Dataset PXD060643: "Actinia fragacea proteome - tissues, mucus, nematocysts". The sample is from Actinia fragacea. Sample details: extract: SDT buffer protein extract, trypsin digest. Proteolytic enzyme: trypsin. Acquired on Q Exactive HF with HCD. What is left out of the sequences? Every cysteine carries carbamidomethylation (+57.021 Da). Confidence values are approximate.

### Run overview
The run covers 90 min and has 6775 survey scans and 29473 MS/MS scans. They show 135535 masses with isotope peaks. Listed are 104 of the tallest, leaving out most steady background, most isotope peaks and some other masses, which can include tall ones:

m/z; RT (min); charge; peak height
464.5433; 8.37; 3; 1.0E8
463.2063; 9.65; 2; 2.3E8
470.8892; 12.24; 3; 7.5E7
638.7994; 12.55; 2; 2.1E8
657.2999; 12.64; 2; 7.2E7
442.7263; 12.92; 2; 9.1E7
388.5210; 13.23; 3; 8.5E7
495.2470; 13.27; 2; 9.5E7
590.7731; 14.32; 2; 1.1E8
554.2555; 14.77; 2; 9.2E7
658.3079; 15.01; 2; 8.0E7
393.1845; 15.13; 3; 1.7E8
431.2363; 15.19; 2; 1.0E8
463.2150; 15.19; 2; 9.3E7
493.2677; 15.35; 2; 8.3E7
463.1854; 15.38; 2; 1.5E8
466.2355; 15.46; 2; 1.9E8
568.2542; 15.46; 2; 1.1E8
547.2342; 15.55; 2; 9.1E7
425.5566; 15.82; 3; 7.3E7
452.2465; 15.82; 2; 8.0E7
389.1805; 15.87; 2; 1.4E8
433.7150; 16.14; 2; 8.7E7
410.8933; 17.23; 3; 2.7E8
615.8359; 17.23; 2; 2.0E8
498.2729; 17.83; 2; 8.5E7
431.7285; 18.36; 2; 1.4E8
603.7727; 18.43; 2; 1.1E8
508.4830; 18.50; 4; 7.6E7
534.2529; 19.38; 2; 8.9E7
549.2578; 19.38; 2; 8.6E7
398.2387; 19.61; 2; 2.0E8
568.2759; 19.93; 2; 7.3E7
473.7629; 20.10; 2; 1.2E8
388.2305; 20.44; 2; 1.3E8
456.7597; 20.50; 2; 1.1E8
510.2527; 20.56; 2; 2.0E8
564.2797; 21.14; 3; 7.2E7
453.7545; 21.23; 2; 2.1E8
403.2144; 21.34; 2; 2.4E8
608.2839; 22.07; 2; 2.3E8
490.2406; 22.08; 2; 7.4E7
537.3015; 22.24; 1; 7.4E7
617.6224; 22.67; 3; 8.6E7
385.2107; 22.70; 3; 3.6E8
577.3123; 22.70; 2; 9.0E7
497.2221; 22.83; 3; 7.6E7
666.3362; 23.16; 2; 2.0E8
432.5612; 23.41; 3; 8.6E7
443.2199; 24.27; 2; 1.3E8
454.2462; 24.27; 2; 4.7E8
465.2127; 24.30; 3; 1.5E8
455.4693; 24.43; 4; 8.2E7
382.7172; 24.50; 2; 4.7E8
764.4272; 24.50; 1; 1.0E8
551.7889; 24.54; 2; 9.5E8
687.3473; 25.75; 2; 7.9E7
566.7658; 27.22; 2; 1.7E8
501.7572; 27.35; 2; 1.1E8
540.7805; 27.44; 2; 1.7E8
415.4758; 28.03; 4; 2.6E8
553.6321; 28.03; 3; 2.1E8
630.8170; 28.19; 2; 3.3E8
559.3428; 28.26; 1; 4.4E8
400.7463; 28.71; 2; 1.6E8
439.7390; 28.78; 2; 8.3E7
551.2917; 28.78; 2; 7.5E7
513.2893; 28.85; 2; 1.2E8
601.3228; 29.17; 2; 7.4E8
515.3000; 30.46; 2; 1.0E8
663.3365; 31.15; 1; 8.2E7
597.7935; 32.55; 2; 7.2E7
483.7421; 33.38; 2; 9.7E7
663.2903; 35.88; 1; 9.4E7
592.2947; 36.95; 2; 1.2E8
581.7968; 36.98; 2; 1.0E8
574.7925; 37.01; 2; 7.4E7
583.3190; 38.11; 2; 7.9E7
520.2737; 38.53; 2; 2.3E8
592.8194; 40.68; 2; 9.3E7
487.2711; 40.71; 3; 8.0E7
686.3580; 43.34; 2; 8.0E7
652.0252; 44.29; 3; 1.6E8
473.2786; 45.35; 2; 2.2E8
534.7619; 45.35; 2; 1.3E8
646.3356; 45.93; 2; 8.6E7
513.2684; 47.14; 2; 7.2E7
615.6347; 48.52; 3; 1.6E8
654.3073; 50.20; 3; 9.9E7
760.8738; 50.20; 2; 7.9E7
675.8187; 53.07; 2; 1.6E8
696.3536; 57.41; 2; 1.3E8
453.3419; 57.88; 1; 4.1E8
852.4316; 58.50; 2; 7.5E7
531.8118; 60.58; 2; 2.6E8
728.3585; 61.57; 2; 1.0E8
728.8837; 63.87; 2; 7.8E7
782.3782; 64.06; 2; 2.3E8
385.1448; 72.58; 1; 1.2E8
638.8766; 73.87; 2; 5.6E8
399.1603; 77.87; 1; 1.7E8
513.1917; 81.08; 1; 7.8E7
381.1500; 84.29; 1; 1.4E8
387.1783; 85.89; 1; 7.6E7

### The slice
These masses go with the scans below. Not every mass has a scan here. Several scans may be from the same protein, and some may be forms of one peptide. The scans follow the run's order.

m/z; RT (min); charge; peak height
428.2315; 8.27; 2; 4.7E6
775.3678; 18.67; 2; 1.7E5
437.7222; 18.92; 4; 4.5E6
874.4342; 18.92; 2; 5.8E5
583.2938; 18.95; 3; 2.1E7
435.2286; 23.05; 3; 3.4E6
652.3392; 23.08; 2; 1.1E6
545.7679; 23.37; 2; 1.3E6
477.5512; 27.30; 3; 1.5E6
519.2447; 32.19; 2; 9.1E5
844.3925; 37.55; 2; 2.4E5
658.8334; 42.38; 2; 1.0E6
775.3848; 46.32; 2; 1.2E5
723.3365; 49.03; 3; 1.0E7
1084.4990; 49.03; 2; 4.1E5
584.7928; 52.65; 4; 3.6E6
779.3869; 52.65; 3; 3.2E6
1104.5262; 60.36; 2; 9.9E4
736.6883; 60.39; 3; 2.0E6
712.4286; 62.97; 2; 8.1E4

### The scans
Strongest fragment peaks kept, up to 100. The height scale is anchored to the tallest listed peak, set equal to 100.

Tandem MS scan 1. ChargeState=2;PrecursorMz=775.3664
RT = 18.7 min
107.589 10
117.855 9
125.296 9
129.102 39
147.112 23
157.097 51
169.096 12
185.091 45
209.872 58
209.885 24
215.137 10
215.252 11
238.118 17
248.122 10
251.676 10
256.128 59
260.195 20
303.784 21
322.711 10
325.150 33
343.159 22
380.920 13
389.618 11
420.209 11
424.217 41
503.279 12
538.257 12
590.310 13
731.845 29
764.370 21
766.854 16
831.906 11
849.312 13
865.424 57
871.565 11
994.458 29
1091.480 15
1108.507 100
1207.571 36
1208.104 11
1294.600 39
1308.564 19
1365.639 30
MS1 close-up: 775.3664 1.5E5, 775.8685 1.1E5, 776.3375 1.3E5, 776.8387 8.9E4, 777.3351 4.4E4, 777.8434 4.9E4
Fragment matches: 147.112 (y1 +K), 260.195 (y2 +L), 503.279 (y4 +NE), 590.310 (y5 +S), 764.370 (y7 +SS), 865.424 (y8 +T), 994.458 (y9 +E), 1108.507 (y10 +N), 1207.571 (y11 +V), 1294.600 (y12 +S), 1365.639 (y13 +A), 731.845 (y14^2 +P), 185.091 (b2 +SP), 256.128 (b3 +A), 343.159 (b4 +S), 129.102 (y1-H2O), 1091.480 (y10-NH3), 238.118 (b3-H2O), 325.150 (b4-H2O), 424.217 (b5-H2O), 538.257 (b6-H2O), 157.097 (a2), 766.854 (p-NH3^2), 169.096 (int. PA)
ID: SPASVNETSSSNELK
Certainty: 99%
Alternative assignments: nothing close

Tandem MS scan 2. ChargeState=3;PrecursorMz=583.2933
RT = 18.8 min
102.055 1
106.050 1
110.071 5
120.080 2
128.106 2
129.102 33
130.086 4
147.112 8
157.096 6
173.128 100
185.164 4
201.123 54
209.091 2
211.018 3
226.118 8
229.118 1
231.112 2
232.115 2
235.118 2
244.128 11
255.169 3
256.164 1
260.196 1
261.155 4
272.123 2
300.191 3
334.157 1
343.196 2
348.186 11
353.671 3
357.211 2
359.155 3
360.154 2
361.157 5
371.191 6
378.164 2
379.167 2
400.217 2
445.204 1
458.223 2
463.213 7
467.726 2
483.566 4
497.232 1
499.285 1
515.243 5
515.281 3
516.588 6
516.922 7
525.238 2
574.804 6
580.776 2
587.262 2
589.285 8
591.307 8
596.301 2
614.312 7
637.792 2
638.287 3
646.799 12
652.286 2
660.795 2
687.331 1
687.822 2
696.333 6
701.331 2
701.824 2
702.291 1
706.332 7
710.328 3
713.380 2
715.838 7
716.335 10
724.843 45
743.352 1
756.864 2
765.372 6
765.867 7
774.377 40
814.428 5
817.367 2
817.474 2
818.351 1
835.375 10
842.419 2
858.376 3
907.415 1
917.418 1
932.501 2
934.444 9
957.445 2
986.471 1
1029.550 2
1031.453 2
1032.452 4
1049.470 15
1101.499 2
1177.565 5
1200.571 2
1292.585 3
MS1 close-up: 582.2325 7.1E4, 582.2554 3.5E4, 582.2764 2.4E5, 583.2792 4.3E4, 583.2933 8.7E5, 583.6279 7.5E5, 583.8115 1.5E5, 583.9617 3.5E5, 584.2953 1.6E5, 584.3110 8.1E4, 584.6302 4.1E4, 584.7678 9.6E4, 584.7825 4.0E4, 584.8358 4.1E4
Fragment matches: 147.112 (y1 +K), 261.155 (y2 +N), 348.186 (y3 +S), 463.213 (y4 +D), 591.307 (y5 +K), 706.332 (y6 +D), 353.671 (y6^2), 835.375 (y7 +E), 934.444 (y8 +V), 467.726 (y8^2), 1049.470 (y9 +D), 525.238 (y9^2), 1177.565 (y10 +K), 589.285 (y10^2), 1292.585 (y11 +D), 646.799 (y11^2), 696.333 (y12^2 +V), 724.843 (y13^2 +G), 483.566 (y13^3), 774.377 (y14^2 +V), 516.588 (y14^3), 201.123 (b2 +SL), 300.191 (b3 +V), 357.211 (b4 +G), 814.428 (b8), 129.102 (y1-H2O), 130.086 (y1-NH3), 244.128 (y2-NH3), 445.204 (y4-H2O), 817.367 (y7-H2O), 818.351 (y7-NH3), 917.418 (y8-NH3), 1031.453 (y9-H2O), 1032.452 (y9-NH3), 580.776 (y10-NH3^2), 637.792 (y11-H2O^2), 638.287 (y11-NH3^2), 687.331 (y12-H2O^2), 687.822 (y12-NH3^2), 715.838 (y13-H2O^2), 716.335 (y13-NH3^2), 765.372 (y14-H2O^2), 765.867 (y14-NH3^2), 173.128 (a2), 157.096 (int. VG), 229.118 (int. VE), 256.164 (int. VGV), 272.123 (int. GVD), 343.196 (int. VDK), 359.155 (int. DKD), 371.191 (int. VGVD), 400.217 (int. GVDK), 458.223 (int. VDKD), 102.055 (immonium E), 516.922 (y14^3 isotope)
ID: SLVGVDKDVEDKDSNK
Certainty: 99%
Alternative assignments: nothing close

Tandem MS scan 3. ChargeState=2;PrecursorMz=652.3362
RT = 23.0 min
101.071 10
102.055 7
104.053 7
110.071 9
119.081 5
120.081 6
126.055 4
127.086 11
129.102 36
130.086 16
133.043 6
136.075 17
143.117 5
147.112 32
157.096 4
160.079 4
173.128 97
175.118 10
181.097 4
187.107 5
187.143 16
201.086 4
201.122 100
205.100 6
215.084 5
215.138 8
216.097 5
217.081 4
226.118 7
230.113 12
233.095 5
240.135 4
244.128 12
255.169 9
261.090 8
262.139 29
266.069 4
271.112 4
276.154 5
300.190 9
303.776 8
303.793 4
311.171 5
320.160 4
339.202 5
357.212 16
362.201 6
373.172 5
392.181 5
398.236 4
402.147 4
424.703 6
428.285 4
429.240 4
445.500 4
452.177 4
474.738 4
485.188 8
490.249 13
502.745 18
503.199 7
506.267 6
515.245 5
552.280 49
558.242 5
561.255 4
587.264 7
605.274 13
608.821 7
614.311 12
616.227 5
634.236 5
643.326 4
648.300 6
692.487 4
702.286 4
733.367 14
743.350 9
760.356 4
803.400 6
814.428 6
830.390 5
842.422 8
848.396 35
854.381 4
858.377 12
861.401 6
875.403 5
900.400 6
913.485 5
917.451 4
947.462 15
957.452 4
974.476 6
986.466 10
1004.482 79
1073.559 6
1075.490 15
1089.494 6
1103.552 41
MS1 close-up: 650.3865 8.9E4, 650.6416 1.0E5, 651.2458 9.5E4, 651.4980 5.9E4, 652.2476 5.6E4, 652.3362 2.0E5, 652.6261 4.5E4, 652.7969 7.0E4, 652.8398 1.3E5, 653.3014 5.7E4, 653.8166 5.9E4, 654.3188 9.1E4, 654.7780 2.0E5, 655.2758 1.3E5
Relative to scan 2, the neutral mass is about 444.20 Da lighter. Shared peaks include that scan's b2, b3, b4, b8 and y1. Shifted by that mass: scan 2's y6 to 262.139 (y2 here), y8 to 490.249 (y4 here), y9 to 605.274 (y5 here), y10 to 733.367 (y6 here), y11 to 848.396 (y7 here).
Fragment matches: 147.112 (y1 +K), 262.139 (y2 +D), 490.249 (y4 +VE), 605.274 (y5 +D), 733.367 (y6 +K), 848.396 (y7 +D), 424.703 (y7^2), 947.462 (y8 +V), 1004.482 (y9 +G), 502.745 (y9^2), 1103.552 (y10 +V), 552.280 (y10^2), 608.821 (y11^2 +L), 201.122 (b2 +SL), 300.190 (b3 +V), 357.212 (b4 +G), 814.428 (b8), 129.102 (y1-H2O), 130.086 (y1-NH3), 244.128 (y2-H2O), 373.172 (y3-H2O), 587.264 (y5-H2O), 830.390 (y7-H2O), 986.466 (y9-H2O), 339.202 (b4-H2O), 173.128 (a2), 157.096 (int. VG), 102.055 (immonium E)
ID: SLVGVDKDVEDK
Certainty: 99%
Alternative assignments: nothing close

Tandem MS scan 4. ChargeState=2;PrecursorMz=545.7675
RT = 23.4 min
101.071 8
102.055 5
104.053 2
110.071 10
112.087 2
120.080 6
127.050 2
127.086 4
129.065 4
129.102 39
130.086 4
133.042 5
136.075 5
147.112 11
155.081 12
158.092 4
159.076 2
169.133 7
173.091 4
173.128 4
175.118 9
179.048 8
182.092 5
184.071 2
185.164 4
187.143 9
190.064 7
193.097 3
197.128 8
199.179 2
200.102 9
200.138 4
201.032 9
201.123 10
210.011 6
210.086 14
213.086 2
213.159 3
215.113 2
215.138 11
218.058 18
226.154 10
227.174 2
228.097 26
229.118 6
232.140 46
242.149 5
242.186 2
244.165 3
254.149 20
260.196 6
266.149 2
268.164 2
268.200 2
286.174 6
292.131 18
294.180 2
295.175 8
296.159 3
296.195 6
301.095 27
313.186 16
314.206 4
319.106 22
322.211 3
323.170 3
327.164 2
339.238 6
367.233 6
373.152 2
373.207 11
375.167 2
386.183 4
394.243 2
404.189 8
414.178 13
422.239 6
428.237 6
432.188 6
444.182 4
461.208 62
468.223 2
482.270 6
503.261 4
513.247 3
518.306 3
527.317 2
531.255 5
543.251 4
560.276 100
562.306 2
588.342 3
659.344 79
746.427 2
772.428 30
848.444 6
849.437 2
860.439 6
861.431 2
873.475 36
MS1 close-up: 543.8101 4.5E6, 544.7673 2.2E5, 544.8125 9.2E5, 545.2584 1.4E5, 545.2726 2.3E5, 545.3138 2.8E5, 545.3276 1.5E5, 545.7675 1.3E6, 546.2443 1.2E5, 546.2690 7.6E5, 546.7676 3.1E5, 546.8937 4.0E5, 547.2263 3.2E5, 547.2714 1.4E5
Fragment matches: 175.118 (y1 +R), 232.140 (y2 +G), 404.189 (y4 +GD), 461.208 (y5 +G), 560.276 (y6 +V), 659.344 (y7 +V), 772.428 (y8 +L), 873.475 (y9 +T), 218.058 (b2 +GC), 319.106 (b3 +T), 432.188 (b4 +L), 531.255 (b5 +V), 158.092 (y1-NH3), 215.113 (y2-NH3), 444.182 (y5-NH3), 543.251 (y6-NH3), 428.237 (y9-H2O^2), 301.095 (b3-H2O), 414.178 (b4-H2O), 513.247 (b5-H2O), 190.064 (a2), 503.261 (a5), 185.164 (int. LV-CO), 187.143 (int. TL-CO), 197.128 (int. TL-H2O), 213.159 (int. LV), 215.138 (int. TL), 296.195 (int. TLV-H2O), 313.186 (int. VVGG), 314.206 (int. TLV), 375.167 (int. CTL), 112.087 (immonium R-NH3), 133.042 (immonium C(cam))
ID: GCTLVVGGDGR
Certainty: 99%
Alternative assignments: nothing close

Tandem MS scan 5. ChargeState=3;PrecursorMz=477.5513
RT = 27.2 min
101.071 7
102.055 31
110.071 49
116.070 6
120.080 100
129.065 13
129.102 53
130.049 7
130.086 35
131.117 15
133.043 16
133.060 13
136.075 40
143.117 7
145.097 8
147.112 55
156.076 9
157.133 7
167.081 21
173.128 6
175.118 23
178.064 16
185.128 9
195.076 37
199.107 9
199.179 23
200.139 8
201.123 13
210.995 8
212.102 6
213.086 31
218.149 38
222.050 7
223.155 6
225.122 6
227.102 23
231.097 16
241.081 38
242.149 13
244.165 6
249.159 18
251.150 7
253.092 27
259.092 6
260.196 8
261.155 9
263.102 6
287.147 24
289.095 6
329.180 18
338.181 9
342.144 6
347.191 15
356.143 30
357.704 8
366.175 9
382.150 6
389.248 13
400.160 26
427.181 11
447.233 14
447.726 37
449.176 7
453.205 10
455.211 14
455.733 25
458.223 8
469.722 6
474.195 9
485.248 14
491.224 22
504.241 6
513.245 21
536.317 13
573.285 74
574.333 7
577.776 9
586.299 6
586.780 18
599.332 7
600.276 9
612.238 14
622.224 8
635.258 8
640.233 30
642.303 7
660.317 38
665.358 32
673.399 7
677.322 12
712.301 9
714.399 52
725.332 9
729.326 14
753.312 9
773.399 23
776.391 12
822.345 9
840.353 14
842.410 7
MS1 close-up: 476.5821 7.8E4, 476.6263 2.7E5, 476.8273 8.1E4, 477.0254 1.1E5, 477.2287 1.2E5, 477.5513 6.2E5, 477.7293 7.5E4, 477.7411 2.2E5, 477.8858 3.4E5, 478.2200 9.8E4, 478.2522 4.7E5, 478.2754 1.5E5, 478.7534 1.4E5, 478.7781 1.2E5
Fragment matches: 147.112 (y1 +K), 218.149 (y2 +A), 347.191 (y3 +E), 573.285 (y5 +PE), 287.147 (y5^2), 660.317 (y6 +S), 773.399 (y7 +L), 455.733 (y8^2 +H), 513.245 (y9^2 +D), 586.780 (y10^2 +F), 259.092 (b2 +EE), 129.102 (y1-H2O), 130.086 (y1-NH3), 200.139 (y2-H2O), 201.123 (y2-NH3), 329.180 (y3-H2O), 458.223 (y4-H2O), 642.303 (y6-H2O), 504.241 (y9-H2O^2), 577.776 (y10-H2O^2), 241.081 (b2-H2O), 640.233 (b5-H2O), 753.312 (b6-H2O), 840.353 (b7-H2O), 102.055 (a1), 231.097 (a2), 199.107 (int. PE-CO), 223.155 (int. HL-CO), 227.102 (int. PE), 251.150 (int. HL), 253.092 (int. DH), 263.102 (int. FD), 338.181 (int. HLS), 356.143 (int. PEE), 366.175 (int. DHL), 400.160 (int. FDH), 427.181 (int. PEEA), 453.205 (int. DHLS), 110.071 (immonium H), 120.080 (immonium F)
ID: EEFDHLSPEEAK
Certainty: 99%
Alternative assignments: nothing close

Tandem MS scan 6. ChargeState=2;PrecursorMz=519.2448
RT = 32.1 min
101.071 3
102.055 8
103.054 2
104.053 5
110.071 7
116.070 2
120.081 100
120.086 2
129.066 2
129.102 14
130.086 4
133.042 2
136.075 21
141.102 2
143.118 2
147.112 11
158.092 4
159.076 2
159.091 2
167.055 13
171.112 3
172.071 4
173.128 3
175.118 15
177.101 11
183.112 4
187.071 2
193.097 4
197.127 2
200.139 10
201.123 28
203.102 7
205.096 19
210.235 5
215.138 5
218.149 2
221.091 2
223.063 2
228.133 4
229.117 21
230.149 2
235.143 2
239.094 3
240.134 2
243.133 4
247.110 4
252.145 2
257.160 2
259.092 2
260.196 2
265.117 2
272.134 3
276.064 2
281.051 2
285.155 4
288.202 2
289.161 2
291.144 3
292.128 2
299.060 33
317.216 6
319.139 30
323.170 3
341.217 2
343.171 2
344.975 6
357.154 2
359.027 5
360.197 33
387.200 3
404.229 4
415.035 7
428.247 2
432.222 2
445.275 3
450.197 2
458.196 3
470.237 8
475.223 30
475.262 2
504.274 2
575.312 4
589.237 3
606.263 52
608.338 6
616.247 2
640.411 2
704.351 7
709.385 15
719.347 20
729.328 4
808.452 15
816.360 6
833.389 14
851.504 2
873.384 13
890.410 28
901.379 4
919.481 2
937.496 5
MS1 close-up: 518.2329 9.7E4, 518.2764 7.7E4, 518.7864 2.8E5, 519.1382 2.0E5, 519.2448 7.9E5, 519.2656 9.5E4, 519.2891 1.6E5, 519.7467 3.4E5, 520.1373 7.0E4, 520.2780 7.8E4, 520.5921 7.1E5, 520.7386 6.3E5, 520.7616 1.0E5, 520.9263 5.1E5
Fragment matches: 175.118 (y1 +R), 289.161 (y2 +N), 360.197 (y3 +A), 475.223 (y4 +D), 606.263 (y5 +M), 719.347 (y6 +L), 833.389 (y7 +N), 890.410 (y8 +G), 205.096 (b2 +FG), 319.139 (b3 +N), 432.222 (b4 +L), 158.092 (y1-NH3), 272.134 (y2-NH3), 343.171 (y3-NH3), 458.196 (y4-NH3), 589.237 (y5-NH3), 816.360 (y7-NH3), 873.384 (y8-NH3), 177.101 (a2), 291.144 (a3), 404.229 (a4), 159.076 (int. DA-CO), 172.071 (int. GN), 187.071 (int. DA), 200.139 (int. NL-CO), 228.133 (int. NL), 285.155 (int. GNL), 104.053 (immonium M), 120.081 (immonium F)
ID: FGNLMDANR
Certainty: 99%
Alternative assignments: nothing close

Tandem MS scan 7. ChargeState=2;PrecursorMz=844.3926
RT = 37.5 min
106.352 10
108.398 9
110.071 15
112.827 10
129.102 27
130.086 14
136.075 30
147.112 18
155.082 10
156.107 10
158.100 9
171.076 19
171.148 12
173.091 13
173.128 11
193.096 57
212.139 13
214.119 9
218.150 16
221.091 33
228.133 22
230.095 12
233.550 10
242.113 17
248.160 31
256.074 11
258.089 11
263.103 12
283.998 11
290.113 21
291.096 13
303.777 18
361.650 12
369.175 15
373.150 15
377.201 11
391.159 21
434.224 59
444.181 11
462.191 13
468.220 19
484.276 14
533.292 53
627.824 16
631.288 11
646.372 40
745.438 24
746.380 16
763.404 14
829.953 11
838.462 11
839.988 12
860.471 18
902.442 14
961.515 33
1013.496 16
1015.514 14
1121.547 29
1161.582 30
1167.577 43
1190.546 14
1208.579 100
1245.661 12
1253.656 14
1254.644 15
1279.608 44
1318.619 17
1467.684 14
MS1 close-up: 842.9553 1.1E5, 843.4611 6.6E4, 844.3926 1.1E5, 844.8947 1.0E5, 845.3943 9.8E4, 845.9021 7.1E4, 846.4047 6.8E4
Fragment matches: 147.112 (y1 +K), 248.160 (y2 +T), 377.201 (y3 +E), 434.224 (y4 +G), 533.292 (y5 +V), 646.372 (y6 +L), 745.438 (y7 +V), 860.471 (y8 +D), 961.515 (y9 +T), 1121.547 (y10 +C), 1208.579 (y11 +S), 1279.608 (y12 +A), 1467.684 (y14 +ST), 221.091 (b2 +GY), 129.102 (y1-H2O), 130.086 (y1-NH3), 290.113 (b3-H2O), 391.159 (b4-H2O), 462.191 (b5-H2O), 193.096 (a2), 155.082 (int. TA-H2O), 173.091 (int. TA), 136.075 (immonium Y)
ID: GYSTASCTDVLVGETK
Certainty: 99%
Alternative assignments: nothing close

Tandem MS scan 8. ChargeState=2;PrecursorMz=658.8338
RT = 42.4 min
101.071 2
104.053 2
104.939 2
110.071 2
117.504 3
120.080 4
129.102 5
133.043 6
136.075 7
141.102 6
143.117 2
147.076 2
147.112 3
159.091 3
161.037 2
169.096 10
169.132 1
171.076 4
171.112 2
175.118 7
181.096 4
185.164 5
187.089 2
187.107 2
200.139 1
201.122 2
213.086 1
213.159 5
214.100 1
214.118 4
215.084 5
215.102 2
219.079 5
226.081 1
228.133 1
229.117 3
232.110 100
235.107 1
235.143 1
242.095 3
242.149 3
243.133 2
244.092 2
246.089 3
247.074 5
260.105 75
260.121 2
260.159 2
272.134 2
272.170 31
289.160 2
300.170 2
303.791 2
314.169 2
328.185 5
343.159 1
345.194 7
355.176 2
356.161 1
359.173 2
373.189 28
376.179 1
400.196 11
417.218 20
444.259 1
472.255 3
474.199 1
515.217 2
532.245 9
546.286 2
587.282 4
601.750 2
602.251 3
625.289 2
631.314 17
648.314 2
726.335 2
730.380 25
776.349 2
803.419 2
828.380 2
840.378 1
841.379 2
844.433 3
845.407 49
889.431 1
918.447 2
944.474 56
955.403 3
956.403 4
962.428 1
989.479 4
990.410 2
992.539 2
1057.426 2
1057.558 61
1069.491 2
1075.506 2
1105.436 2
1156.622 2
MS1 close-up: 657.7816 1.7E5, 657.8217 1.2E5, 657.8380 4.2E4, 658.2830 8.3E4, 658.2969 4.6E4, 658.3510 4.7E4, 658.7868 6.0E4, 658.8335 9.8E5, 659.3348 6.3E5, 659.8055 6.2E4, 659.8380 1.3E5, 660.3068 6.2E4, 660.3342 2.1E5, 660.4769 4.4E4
Fragment matches: 175.118 (y1 +R), 289.160 (y2 +N), 417.218 (y3 +Q), 532.245 (y4 +D), 631.314 (y5 +V), 730.380 (y6 +V), 845.407 (y7 +D), 944.474 (y8 +V), 1057.558 (y9 +I), 1156.622 (y10 +V), 260.105 (b2 +CV), 373.189 (b3 +I), 472.255 (b4 +V), 587.282 (b5 +D), 272.134 (y2-NH3), 400.196 (y3-NH3), 515.217 (y4-NH3), 828.380 (y7-NH3), 242.095 (b2-H2O), 355.176 (b3-H2O), 133.043 (a1), 232.110 (a2), 345.194 (a3), 444.259 (a4), 185.164 (int. VI-CO), 187.107 (int. VD-CO), 213.159 (int. VI), 215.102 (int. VD), 244.092 (int. DQ), 314.169 (int. VDV), 328.185 (int. IVD), 343.159 (int. VDQ), 101.071 (immonium Q)
ID: CVIVDVVDQNR
Certainty: 99%
Alternative assignments: nothing close

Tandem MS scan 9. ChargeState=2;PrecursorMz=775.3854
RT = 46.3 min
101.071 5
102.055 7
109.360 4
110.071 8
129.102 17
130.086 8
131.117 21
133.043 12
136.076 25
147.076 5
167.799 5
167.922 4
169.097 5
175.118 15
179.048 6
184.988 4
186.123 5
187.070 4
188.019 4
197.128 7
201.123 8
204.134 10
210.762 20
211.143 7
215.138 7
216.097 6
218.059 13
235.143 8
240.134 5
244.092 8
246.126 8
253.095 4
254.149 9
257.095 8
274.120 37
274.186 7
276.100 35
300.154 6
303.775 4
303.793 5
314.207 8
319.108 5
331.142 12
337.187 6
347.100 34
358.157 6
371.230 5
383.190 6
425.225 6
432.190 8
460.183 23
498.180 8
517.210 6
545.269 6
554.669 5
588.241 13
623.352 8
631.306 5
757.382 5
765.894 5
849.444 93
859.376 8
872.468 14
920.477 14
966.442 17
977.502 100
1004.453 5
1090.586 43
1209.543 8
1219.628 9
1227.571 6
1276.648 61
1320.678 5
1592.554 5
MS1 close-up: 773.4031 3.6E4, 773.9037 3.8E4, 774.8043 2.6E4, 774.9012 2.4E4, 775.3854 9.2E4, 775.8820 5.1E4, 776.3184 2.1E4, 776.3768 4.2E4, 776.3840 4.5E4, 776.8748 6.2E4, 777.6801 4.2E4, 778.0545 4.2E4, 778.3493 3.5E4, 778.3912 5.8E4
Fragment matches: 175.118 (y1 +R), 274.186 (y2 +V), 623.352 (y5 +SYV), 849.444 (y7 +PE), 425.225 (y7^2), 920.477 (y8 +A), 977.502 (y9 +G), 1090.586 (y10 +L), 1219.628 (y11 +E), 1276.648 (y12 +G), 274.120 (b2 +IC), 331.142 (b3 +G), 460.183 (b4 +E), 246.126 (a2), 432.190 (a4), 169.097 (int. AP), 187.070 (int. GE), 218.059 (int. CG), 300.154 (int. GEL), 347.100 (int. CGE), 102.055 (immonium E), 133.043 (immonium C(cam)), 136.076 (immonium Y)
ID: ICGELGAPESYVVR
Certainty: 99%
Alternative assignments: nothing close

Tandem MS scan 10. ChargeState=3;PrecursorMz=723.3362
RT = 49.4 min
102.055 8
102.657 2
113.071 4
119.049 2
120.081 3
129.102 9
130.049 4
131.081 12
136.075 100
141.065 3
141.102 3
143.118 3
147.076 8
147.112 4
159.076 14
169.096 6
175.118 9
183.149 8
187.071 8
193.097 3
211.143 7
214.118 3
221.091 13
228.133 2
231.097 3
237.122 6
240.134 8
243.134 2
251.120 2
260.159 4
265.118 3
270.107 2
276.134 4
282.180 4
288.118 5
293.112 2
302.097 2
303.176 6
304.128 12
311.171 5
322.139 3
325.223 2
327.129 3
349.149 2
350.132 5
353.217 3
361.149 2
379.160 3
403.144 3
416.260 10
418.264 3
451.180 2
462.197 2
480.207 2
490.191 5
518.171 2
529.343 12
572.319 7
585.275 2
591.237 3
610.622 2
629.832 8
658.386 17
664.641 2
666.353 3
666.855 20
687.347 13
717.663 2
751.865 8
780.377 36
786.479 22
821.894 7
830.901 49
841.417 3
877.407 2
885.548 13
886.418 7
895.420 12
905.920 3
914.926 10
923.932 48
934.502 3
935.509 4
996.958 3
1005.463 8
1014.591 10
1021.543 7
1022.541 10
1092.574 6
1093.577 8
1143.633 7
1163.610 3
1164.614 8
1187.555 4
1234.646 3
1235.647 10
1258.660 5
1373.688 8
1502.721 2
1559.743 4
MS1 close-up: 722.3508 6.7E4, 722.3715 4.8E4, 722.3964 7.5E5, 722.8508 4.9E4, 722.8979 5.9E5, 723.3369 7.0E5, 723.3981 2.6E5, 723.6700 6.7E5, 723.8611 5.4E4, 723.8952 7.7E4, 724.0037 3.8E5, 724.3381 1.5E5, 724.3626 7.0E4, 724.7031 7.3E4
Fragment matches: 175.118 (y1 +R), 303.176 (y2 +Q), 416.260 (y3 +L), 529.343 (y4 +L), 658.386 (y5 +E), 786.479 (y6 +K), 885.548 (y7 +V), 1014.591 (y8 +E), 1143.633 (y9 +E), 572.319 (y9^2), 1258.660 (y10 +D), 629.832 (y10^2), 1373.688 (y11 +D), 687.347 (y11^2), 1502.721 (y12 +E), 751.865 (y12^2), 1559.743 (y13 +G), 780.377 (y13^2), 830.901 (y14^2 +T), 895.420 (y15^2 +E), 923.932 (y16^2 +G), 1005.463 (y17^2 +Y), 159.076 (b2 +GT), 322.139 (b3 +Y), 379.160 (b4 +G), 821.894 (y14-H2O^2), 886.418 (y15-H2O^2), 914.926 (y16-H2O^2), 996.958 (y17-NH3^2), 141.065 (b2-H2O), 304.128 (b3-H2O), 361.149 (b4-H2O), 490.191 (b5-H2O), 591.237 (b6-H2O), 131.081 (a2), 717.663 (p-NH3^3), 187.071 (int. GE), 193.097 (int. YG-CO), 221.091 (int. YG), 231.097 (int. ET), 237.122 (int. TY-CO), 243.134 (int. EL), 265.118 (int. TY), 270.107 (int. GET-H2O), 288.118 (int. GET), 302.097 (int. GED), 350.132 (int. YGE), 403.144 (int. TGED), 451.180 (int. TYGE), 102.055 (immonium E), 136.075 (immonium Y)
ID: GTYGETGEDDEEVKELLQR
Certainty: 99%
Alternative assignments: nothing close

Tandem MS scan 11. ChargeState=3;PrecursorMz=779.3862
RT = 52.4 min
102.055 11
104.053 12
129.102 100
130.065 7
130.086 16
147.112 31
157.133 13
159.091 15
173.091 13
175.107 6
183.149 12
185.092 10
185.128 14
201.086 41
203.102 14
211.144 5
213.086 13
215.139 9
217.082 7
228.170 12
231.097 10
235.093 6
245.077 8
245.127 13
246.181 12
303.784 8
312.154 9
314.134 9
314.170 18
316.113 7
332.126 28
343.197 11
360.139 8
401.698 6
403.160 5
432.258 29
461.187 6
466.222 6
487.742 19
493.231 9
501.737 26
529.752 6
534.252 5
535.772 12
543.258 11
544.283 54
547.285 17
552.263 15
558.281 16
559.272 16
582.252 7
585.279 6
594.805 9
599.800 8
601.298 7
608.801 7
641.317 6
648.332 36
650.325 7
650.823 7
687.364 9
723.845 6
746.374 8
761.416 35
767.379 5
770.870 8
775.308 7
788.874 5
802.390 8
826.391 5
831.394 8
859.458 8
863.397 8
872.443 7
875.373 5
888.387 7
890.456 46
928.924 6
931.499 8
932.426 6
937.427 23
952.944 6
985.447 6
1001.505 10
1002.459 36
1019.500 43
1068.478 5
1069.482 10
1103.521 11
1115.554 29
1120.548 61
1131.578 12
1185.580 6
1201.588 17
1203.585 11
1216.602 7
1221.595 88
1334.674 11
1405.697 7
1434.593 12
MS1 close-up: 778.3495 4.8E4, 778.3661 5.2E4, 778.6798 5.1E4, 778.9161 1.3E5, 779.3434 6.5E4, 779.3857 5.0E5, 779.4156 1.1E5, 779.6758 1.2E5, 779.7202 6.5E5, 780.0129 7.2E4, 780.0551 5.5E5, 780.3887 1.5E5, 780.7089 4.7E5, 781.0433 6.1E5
Fragment matches: 147.112 (y1 +K), 246.181 (y2 +V), 432.258 (y3 +W), 547.285 (y4 +D), 648.332 (y5 +T), 761.416 (y6 +L), 890.456 (y7 +E), 1019.500 (y8 +E), 1120.548 (y9 +T), 1221.595 (y10 +T), 1334.674 (y11 +I), 228.170 (b2 +KV), 343.197 (b3 +D), 559.272 (b5 +TD), 687.364 (b6 +K), 802.390 (b7 +D), 401.698 (b7^2), 466.222 (b8^2 +E), 1002.459 (b9 +A), 501.737 (b9^2), 1115.554 (b10 +I), 558.281 (b10^2), 1216.602 (b11 +T), 608.801 (b11^2), 723.845 (b13^2 +TE), 952.944 (b17^2), 129.102 (y1-H2O), 130.086 (y1-NH3), 872.443 (y7-H2O), 1103.521 (y9-NH3), 552.263 (y9-NH3^2), 1203.585 (y10-H2O), 211.144 (b2-NH3), 985.447 (b9-NH3), 493.231 (b9-NH3^2), 599.800 (b11-H2O^2), 650.325 (b12-H2O^2), 157.133 (int. AI-CO), 173.091 (int. EA-CO), 175.107 (int. TT-CO), 185.092 (int. TT-H2O), 185.128 (int. AI), 201.086 (int. EA), 203.102 (int. TT), 213.086 (int. TE-H2O), 215.139 (int. IT), 217.082 (int. DT), 231.097 (int. TE), 245.077 (int. DE), 314.170 (int. EAI), 316.113 (int. DEA), 360.139 (int. TEE), 403.160 (int. TDW), 461.187 (int. TTEE), 102.055 (immonium E), 159.091 (immonium W), 650.823 (b12-H2O^2 isotope)
ID: KVDTDKDEAITTEELTDWVK
Certainty: 99%
Alternative assignments: nothing close

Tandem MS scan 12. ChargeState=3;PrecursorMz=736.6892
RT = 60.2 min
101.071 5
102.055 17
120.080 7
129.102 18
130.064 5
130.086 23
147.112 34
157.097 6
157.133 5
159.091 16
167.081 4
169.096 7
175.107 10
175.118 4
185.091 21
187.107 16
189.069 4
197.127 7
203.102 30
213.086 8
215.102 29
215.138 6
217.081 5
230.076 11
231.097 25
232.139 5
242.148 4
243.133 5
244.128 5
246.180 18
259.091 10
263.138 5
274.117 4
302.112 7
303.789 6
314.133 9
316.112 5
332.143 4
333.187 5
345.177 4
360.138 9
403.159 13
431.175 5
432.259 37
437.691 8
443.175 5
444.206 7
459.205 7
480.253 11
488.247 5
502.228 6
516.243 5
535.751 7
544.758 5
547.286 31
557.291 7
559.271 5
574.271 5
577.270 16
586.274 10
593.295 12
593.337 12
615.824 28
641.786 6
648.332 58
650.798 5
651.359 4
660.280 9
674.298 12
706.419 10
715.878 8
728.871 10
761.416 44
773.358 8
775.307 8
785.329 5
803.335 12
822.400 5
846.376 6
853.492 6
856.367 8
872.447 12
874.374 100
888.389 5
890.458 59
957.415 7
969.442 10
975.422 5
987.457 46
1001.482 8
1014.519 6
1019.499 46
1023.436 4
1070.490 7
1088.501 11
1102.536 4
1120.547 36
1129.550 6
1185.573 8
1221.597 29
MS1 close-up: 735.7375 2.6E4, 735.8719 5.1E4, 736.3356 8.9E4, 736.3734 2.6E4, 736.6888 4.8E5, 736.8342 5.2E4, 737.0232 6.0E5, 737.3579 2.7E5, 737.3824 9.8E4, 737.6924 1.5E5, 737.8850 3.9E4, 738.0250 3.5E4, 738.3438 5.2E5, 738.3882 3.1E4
Relative to scan 11, the neutral mass is about 128.09 Da lighter. The peaks in common include scan 11's y3, y4, y5, y6, y7, y8, y9 and y10. Moved by the same mass: scan 11's b3 to 215.102 (b2 here), b5 to 431.175 (b4 here), b6 to 559.271 (b5 here), b7 to 674.298 (b6 here), b9 to 874.374 (b8 here).
Fragment matches: 147.112 (y1 +K), 246.180 (y2 +V), 432.259 (y3 +W), 547.286 (y4 +D), 648.332 (y5 +T), 761.416 (y6 +L), 890.458 (y7 +E), 1019.499 (y8 +E), 1120.547 (y9 +T), 1221.597 (y10 +T), 215.102 (b2 +VD), 431.175 (b4 +TD), 559.271 (b5 +K), 674.298 (b6 +D), 803.335 (b7 +E), 874.374 (b8 +A), 437.691 (b8^2), 987.457 (b9 +I), 1088.501 (b10 +T), 544.758 (b10^2), 129.102 (y1-H2O), 130.086 (y1-NH3), 872.447 (y7-H2O), 1001.482 (y8-H2O), 1102.536 (y9-H2O), 785.329 (b7-H2O), 856.367 (b8-H2O), 969.442 (b9-H2O), 1070.490 (b10-H2O), 535.751 (b10-H2O^2), 586.274 (b11-H2O^2), 650.798 (b12-H2O^2), 187.107 (a2), 846.376 (a8), 175.107 (int. TT-CO), 185.091 (int. TT-H2O), 197.127 (int. IT-H2O), 203.102 (int. TT), 213.086 (int. TE-H2O), 215.138 (int. IT), 217.081 (int. DT), 231.097 (int. TE), 243.133 (int. EL), 244.128 (int. DK), 259.091 (int. EE), 274.117 (int. DW-CO), 302.112 (int. DW), 314.133 (int. TTE-H2O), 316.112 (int. DEA), 332.143 (int. TTE), 345.177 (int. TDK), 360.138 (int. TEE), 403.159 (int. TDW), 444.206 (int. KDEA), 459.205 (int. ELTD), 502.228 (int. TDWV), 516.243 (int. LTDW), 102.055 (immonium E), 159.091 (immonium W)
ID: VDTDKDEAITTEELTDWVK
Certainty: 99%
Alternative assignments: nothing close

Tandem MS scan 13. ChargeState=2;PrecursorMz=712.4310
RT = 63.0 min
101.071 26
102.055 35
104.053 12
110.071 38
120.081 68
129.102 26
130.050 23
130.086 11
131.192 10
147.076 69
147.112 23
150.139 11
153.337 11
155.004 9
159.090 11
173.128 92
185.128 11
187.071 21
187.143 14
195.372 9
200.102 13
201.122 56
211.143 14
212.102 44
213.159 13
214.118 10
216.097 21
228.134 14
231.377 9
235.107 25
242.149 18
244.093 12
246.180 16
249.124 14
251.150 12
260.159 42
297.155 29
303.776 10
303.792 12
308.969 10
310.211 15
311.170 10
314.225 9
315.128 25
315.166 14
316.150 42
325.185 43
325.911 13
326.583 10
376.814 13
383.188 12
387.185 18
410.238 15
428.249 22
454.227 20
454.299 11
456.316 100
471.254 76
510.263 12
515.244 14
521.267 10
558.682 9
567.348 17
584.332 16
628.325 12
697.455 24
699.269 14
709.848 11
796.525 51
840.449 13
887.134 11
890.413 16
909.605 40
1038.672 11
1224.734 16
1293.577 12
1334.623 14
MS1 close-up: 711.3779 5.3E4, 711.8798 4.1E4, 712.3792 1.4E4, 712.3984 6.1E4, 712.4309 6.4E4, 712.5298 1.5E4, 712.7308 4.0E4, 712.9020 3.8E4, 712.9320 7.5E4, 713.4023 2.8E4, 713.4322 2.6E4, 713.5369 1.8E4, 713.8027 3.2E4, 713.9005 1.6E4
Fragment matches: 147.112 (y1 +K), 246.180 (y2 +V), 456.316 (y4 +PL), 697.455 (y6 +LQ), 796.525 (y7 +V), 909.605 (y8 +I), 201.122 (b2 +SL), 316.150 (b3 +D), 387.185 (b4 +A), 515.244 (b5 +Q), 628.325 (b6 +I), 129.102 (y1-H2O), 130.086 (y1-NH3), 567.348 (y5-NH3), 173.128 (a2), 310.211 (int. PLV), 315.128 (int. DAQ), 454.299 (int. QIVL), 101.071 (immonium Q)
ID: SLDAQIVLQPLVK
Certainty: 99%
Alternative assignments: nothing close

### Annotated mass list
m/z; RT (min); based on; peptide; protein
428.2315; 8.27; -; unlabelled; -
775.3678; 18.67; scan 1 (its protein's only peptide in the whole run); SPASVNETSSSNELK; Protein PRRC2C-like (A0A6P8IAU6) (rests on one peptide)
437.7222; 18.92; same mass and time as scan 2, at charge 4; SLVGVDKDVEDKDSNK; Reticulocalbin-3 (A0A6P8HQ76)
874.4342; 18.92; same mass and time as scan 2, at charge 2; SLVGVDKDVEDKDSNK; Reticulocalbin-3 (A0A6P8HQ76)
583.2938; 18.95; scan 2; SLVGVDKDVEDKDSNK; Reticulocalbin-3 (A0A6P8HQ76)
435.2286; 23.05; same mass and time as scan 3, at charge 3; SLVGVDKDVEDK; Reticulocalbin-3 (A0A6P8HQ76)
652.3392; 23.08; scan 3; SLVGVDKDVEDK; Reticulocalbin-3 (A0A6P8HQ76)
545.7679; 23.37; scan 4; GCTLVVGGDGR; phosphoglucomutase (alpha-D-glucose-1,6-bisphosphate-dependent) (A0A6P8J8R7)
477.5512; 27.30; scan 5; EEFDHLSPEEAK; Reticulocalbin-3 (A0A6P8HQ76)
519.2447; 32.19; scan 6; FGNLMDANR; phosphoglucomutase (alpha-D-glucose-1,6-bisphosphate-dependent) (A0A6P8J8R7)
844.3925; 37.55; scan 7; GYSTASCTDVLVGETK; Protein FAM151A-like (A0A6P8HDZ8)
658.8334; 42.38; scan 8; CVIVDVVDQNR; Large ribosomal subunit protein eL14 (A0A6P8I8S8)
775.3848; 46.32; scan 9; ICGELGAPESYVVR; phosphoglucomutase (alpha-D-glucose-1,6-bisphosphate-dependent) (A0A6P8J8R7)
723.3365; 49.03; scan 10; GTYGETGEDDEEVKELLQR; Reticulocalbin-3 (A0A6P8HQ76)
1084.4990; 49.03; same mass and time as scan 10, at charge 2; GTYGETGEDDEEVKELLQR; Reticulocalbin-3 (A0A6P8HQ76)
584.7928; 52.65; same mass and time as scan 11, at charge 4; KVDTDKDEAITTEELTDWVK; Reticulocalbin-3 (A0A6P8HQ76)
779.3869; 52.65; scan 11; KVDTDKDEAITTEELTDWVK; Reticulocalbin-3 (A0A6P8HQ76)
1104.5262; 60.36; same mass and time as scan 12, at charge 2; VDTDKDEAITTEELTDWVK; Reticulocalbin-3 (A0A6P8HQ76)
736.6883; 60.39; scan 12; VDTDKDEAITTEELTDWVK; Reticulocalbin-3 (A0A6P8HQ76)
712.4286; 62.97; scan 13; SLDAQIVLQPLVK; phosphoglucomutase (alpha-D-glucose-1,6-bisphosphate-dependent) (A0A6P8J8R7)

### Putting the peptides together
- Scans 2, 3, 5, 10, 11 and 12: 6 peptides of Reticulocalbin-3 (LOC116294961, A0A6P8HQ76, Actinia tenebrosa). These scans cover residues 60-71, 80-99, 106-121 and 133-151 of its 310 residues.
- Scans 4, 6, 9 and 13: 4 peptides of phosphoglucomutase (alpha-D-glucose-1,6-bisphosphate-dependent) (LOC116307973, A0A6P8J8R7, Actinia tenebrosa). These scans cover residues 53-63, 237-250, 362-370 and 533-545 of its 566 residues.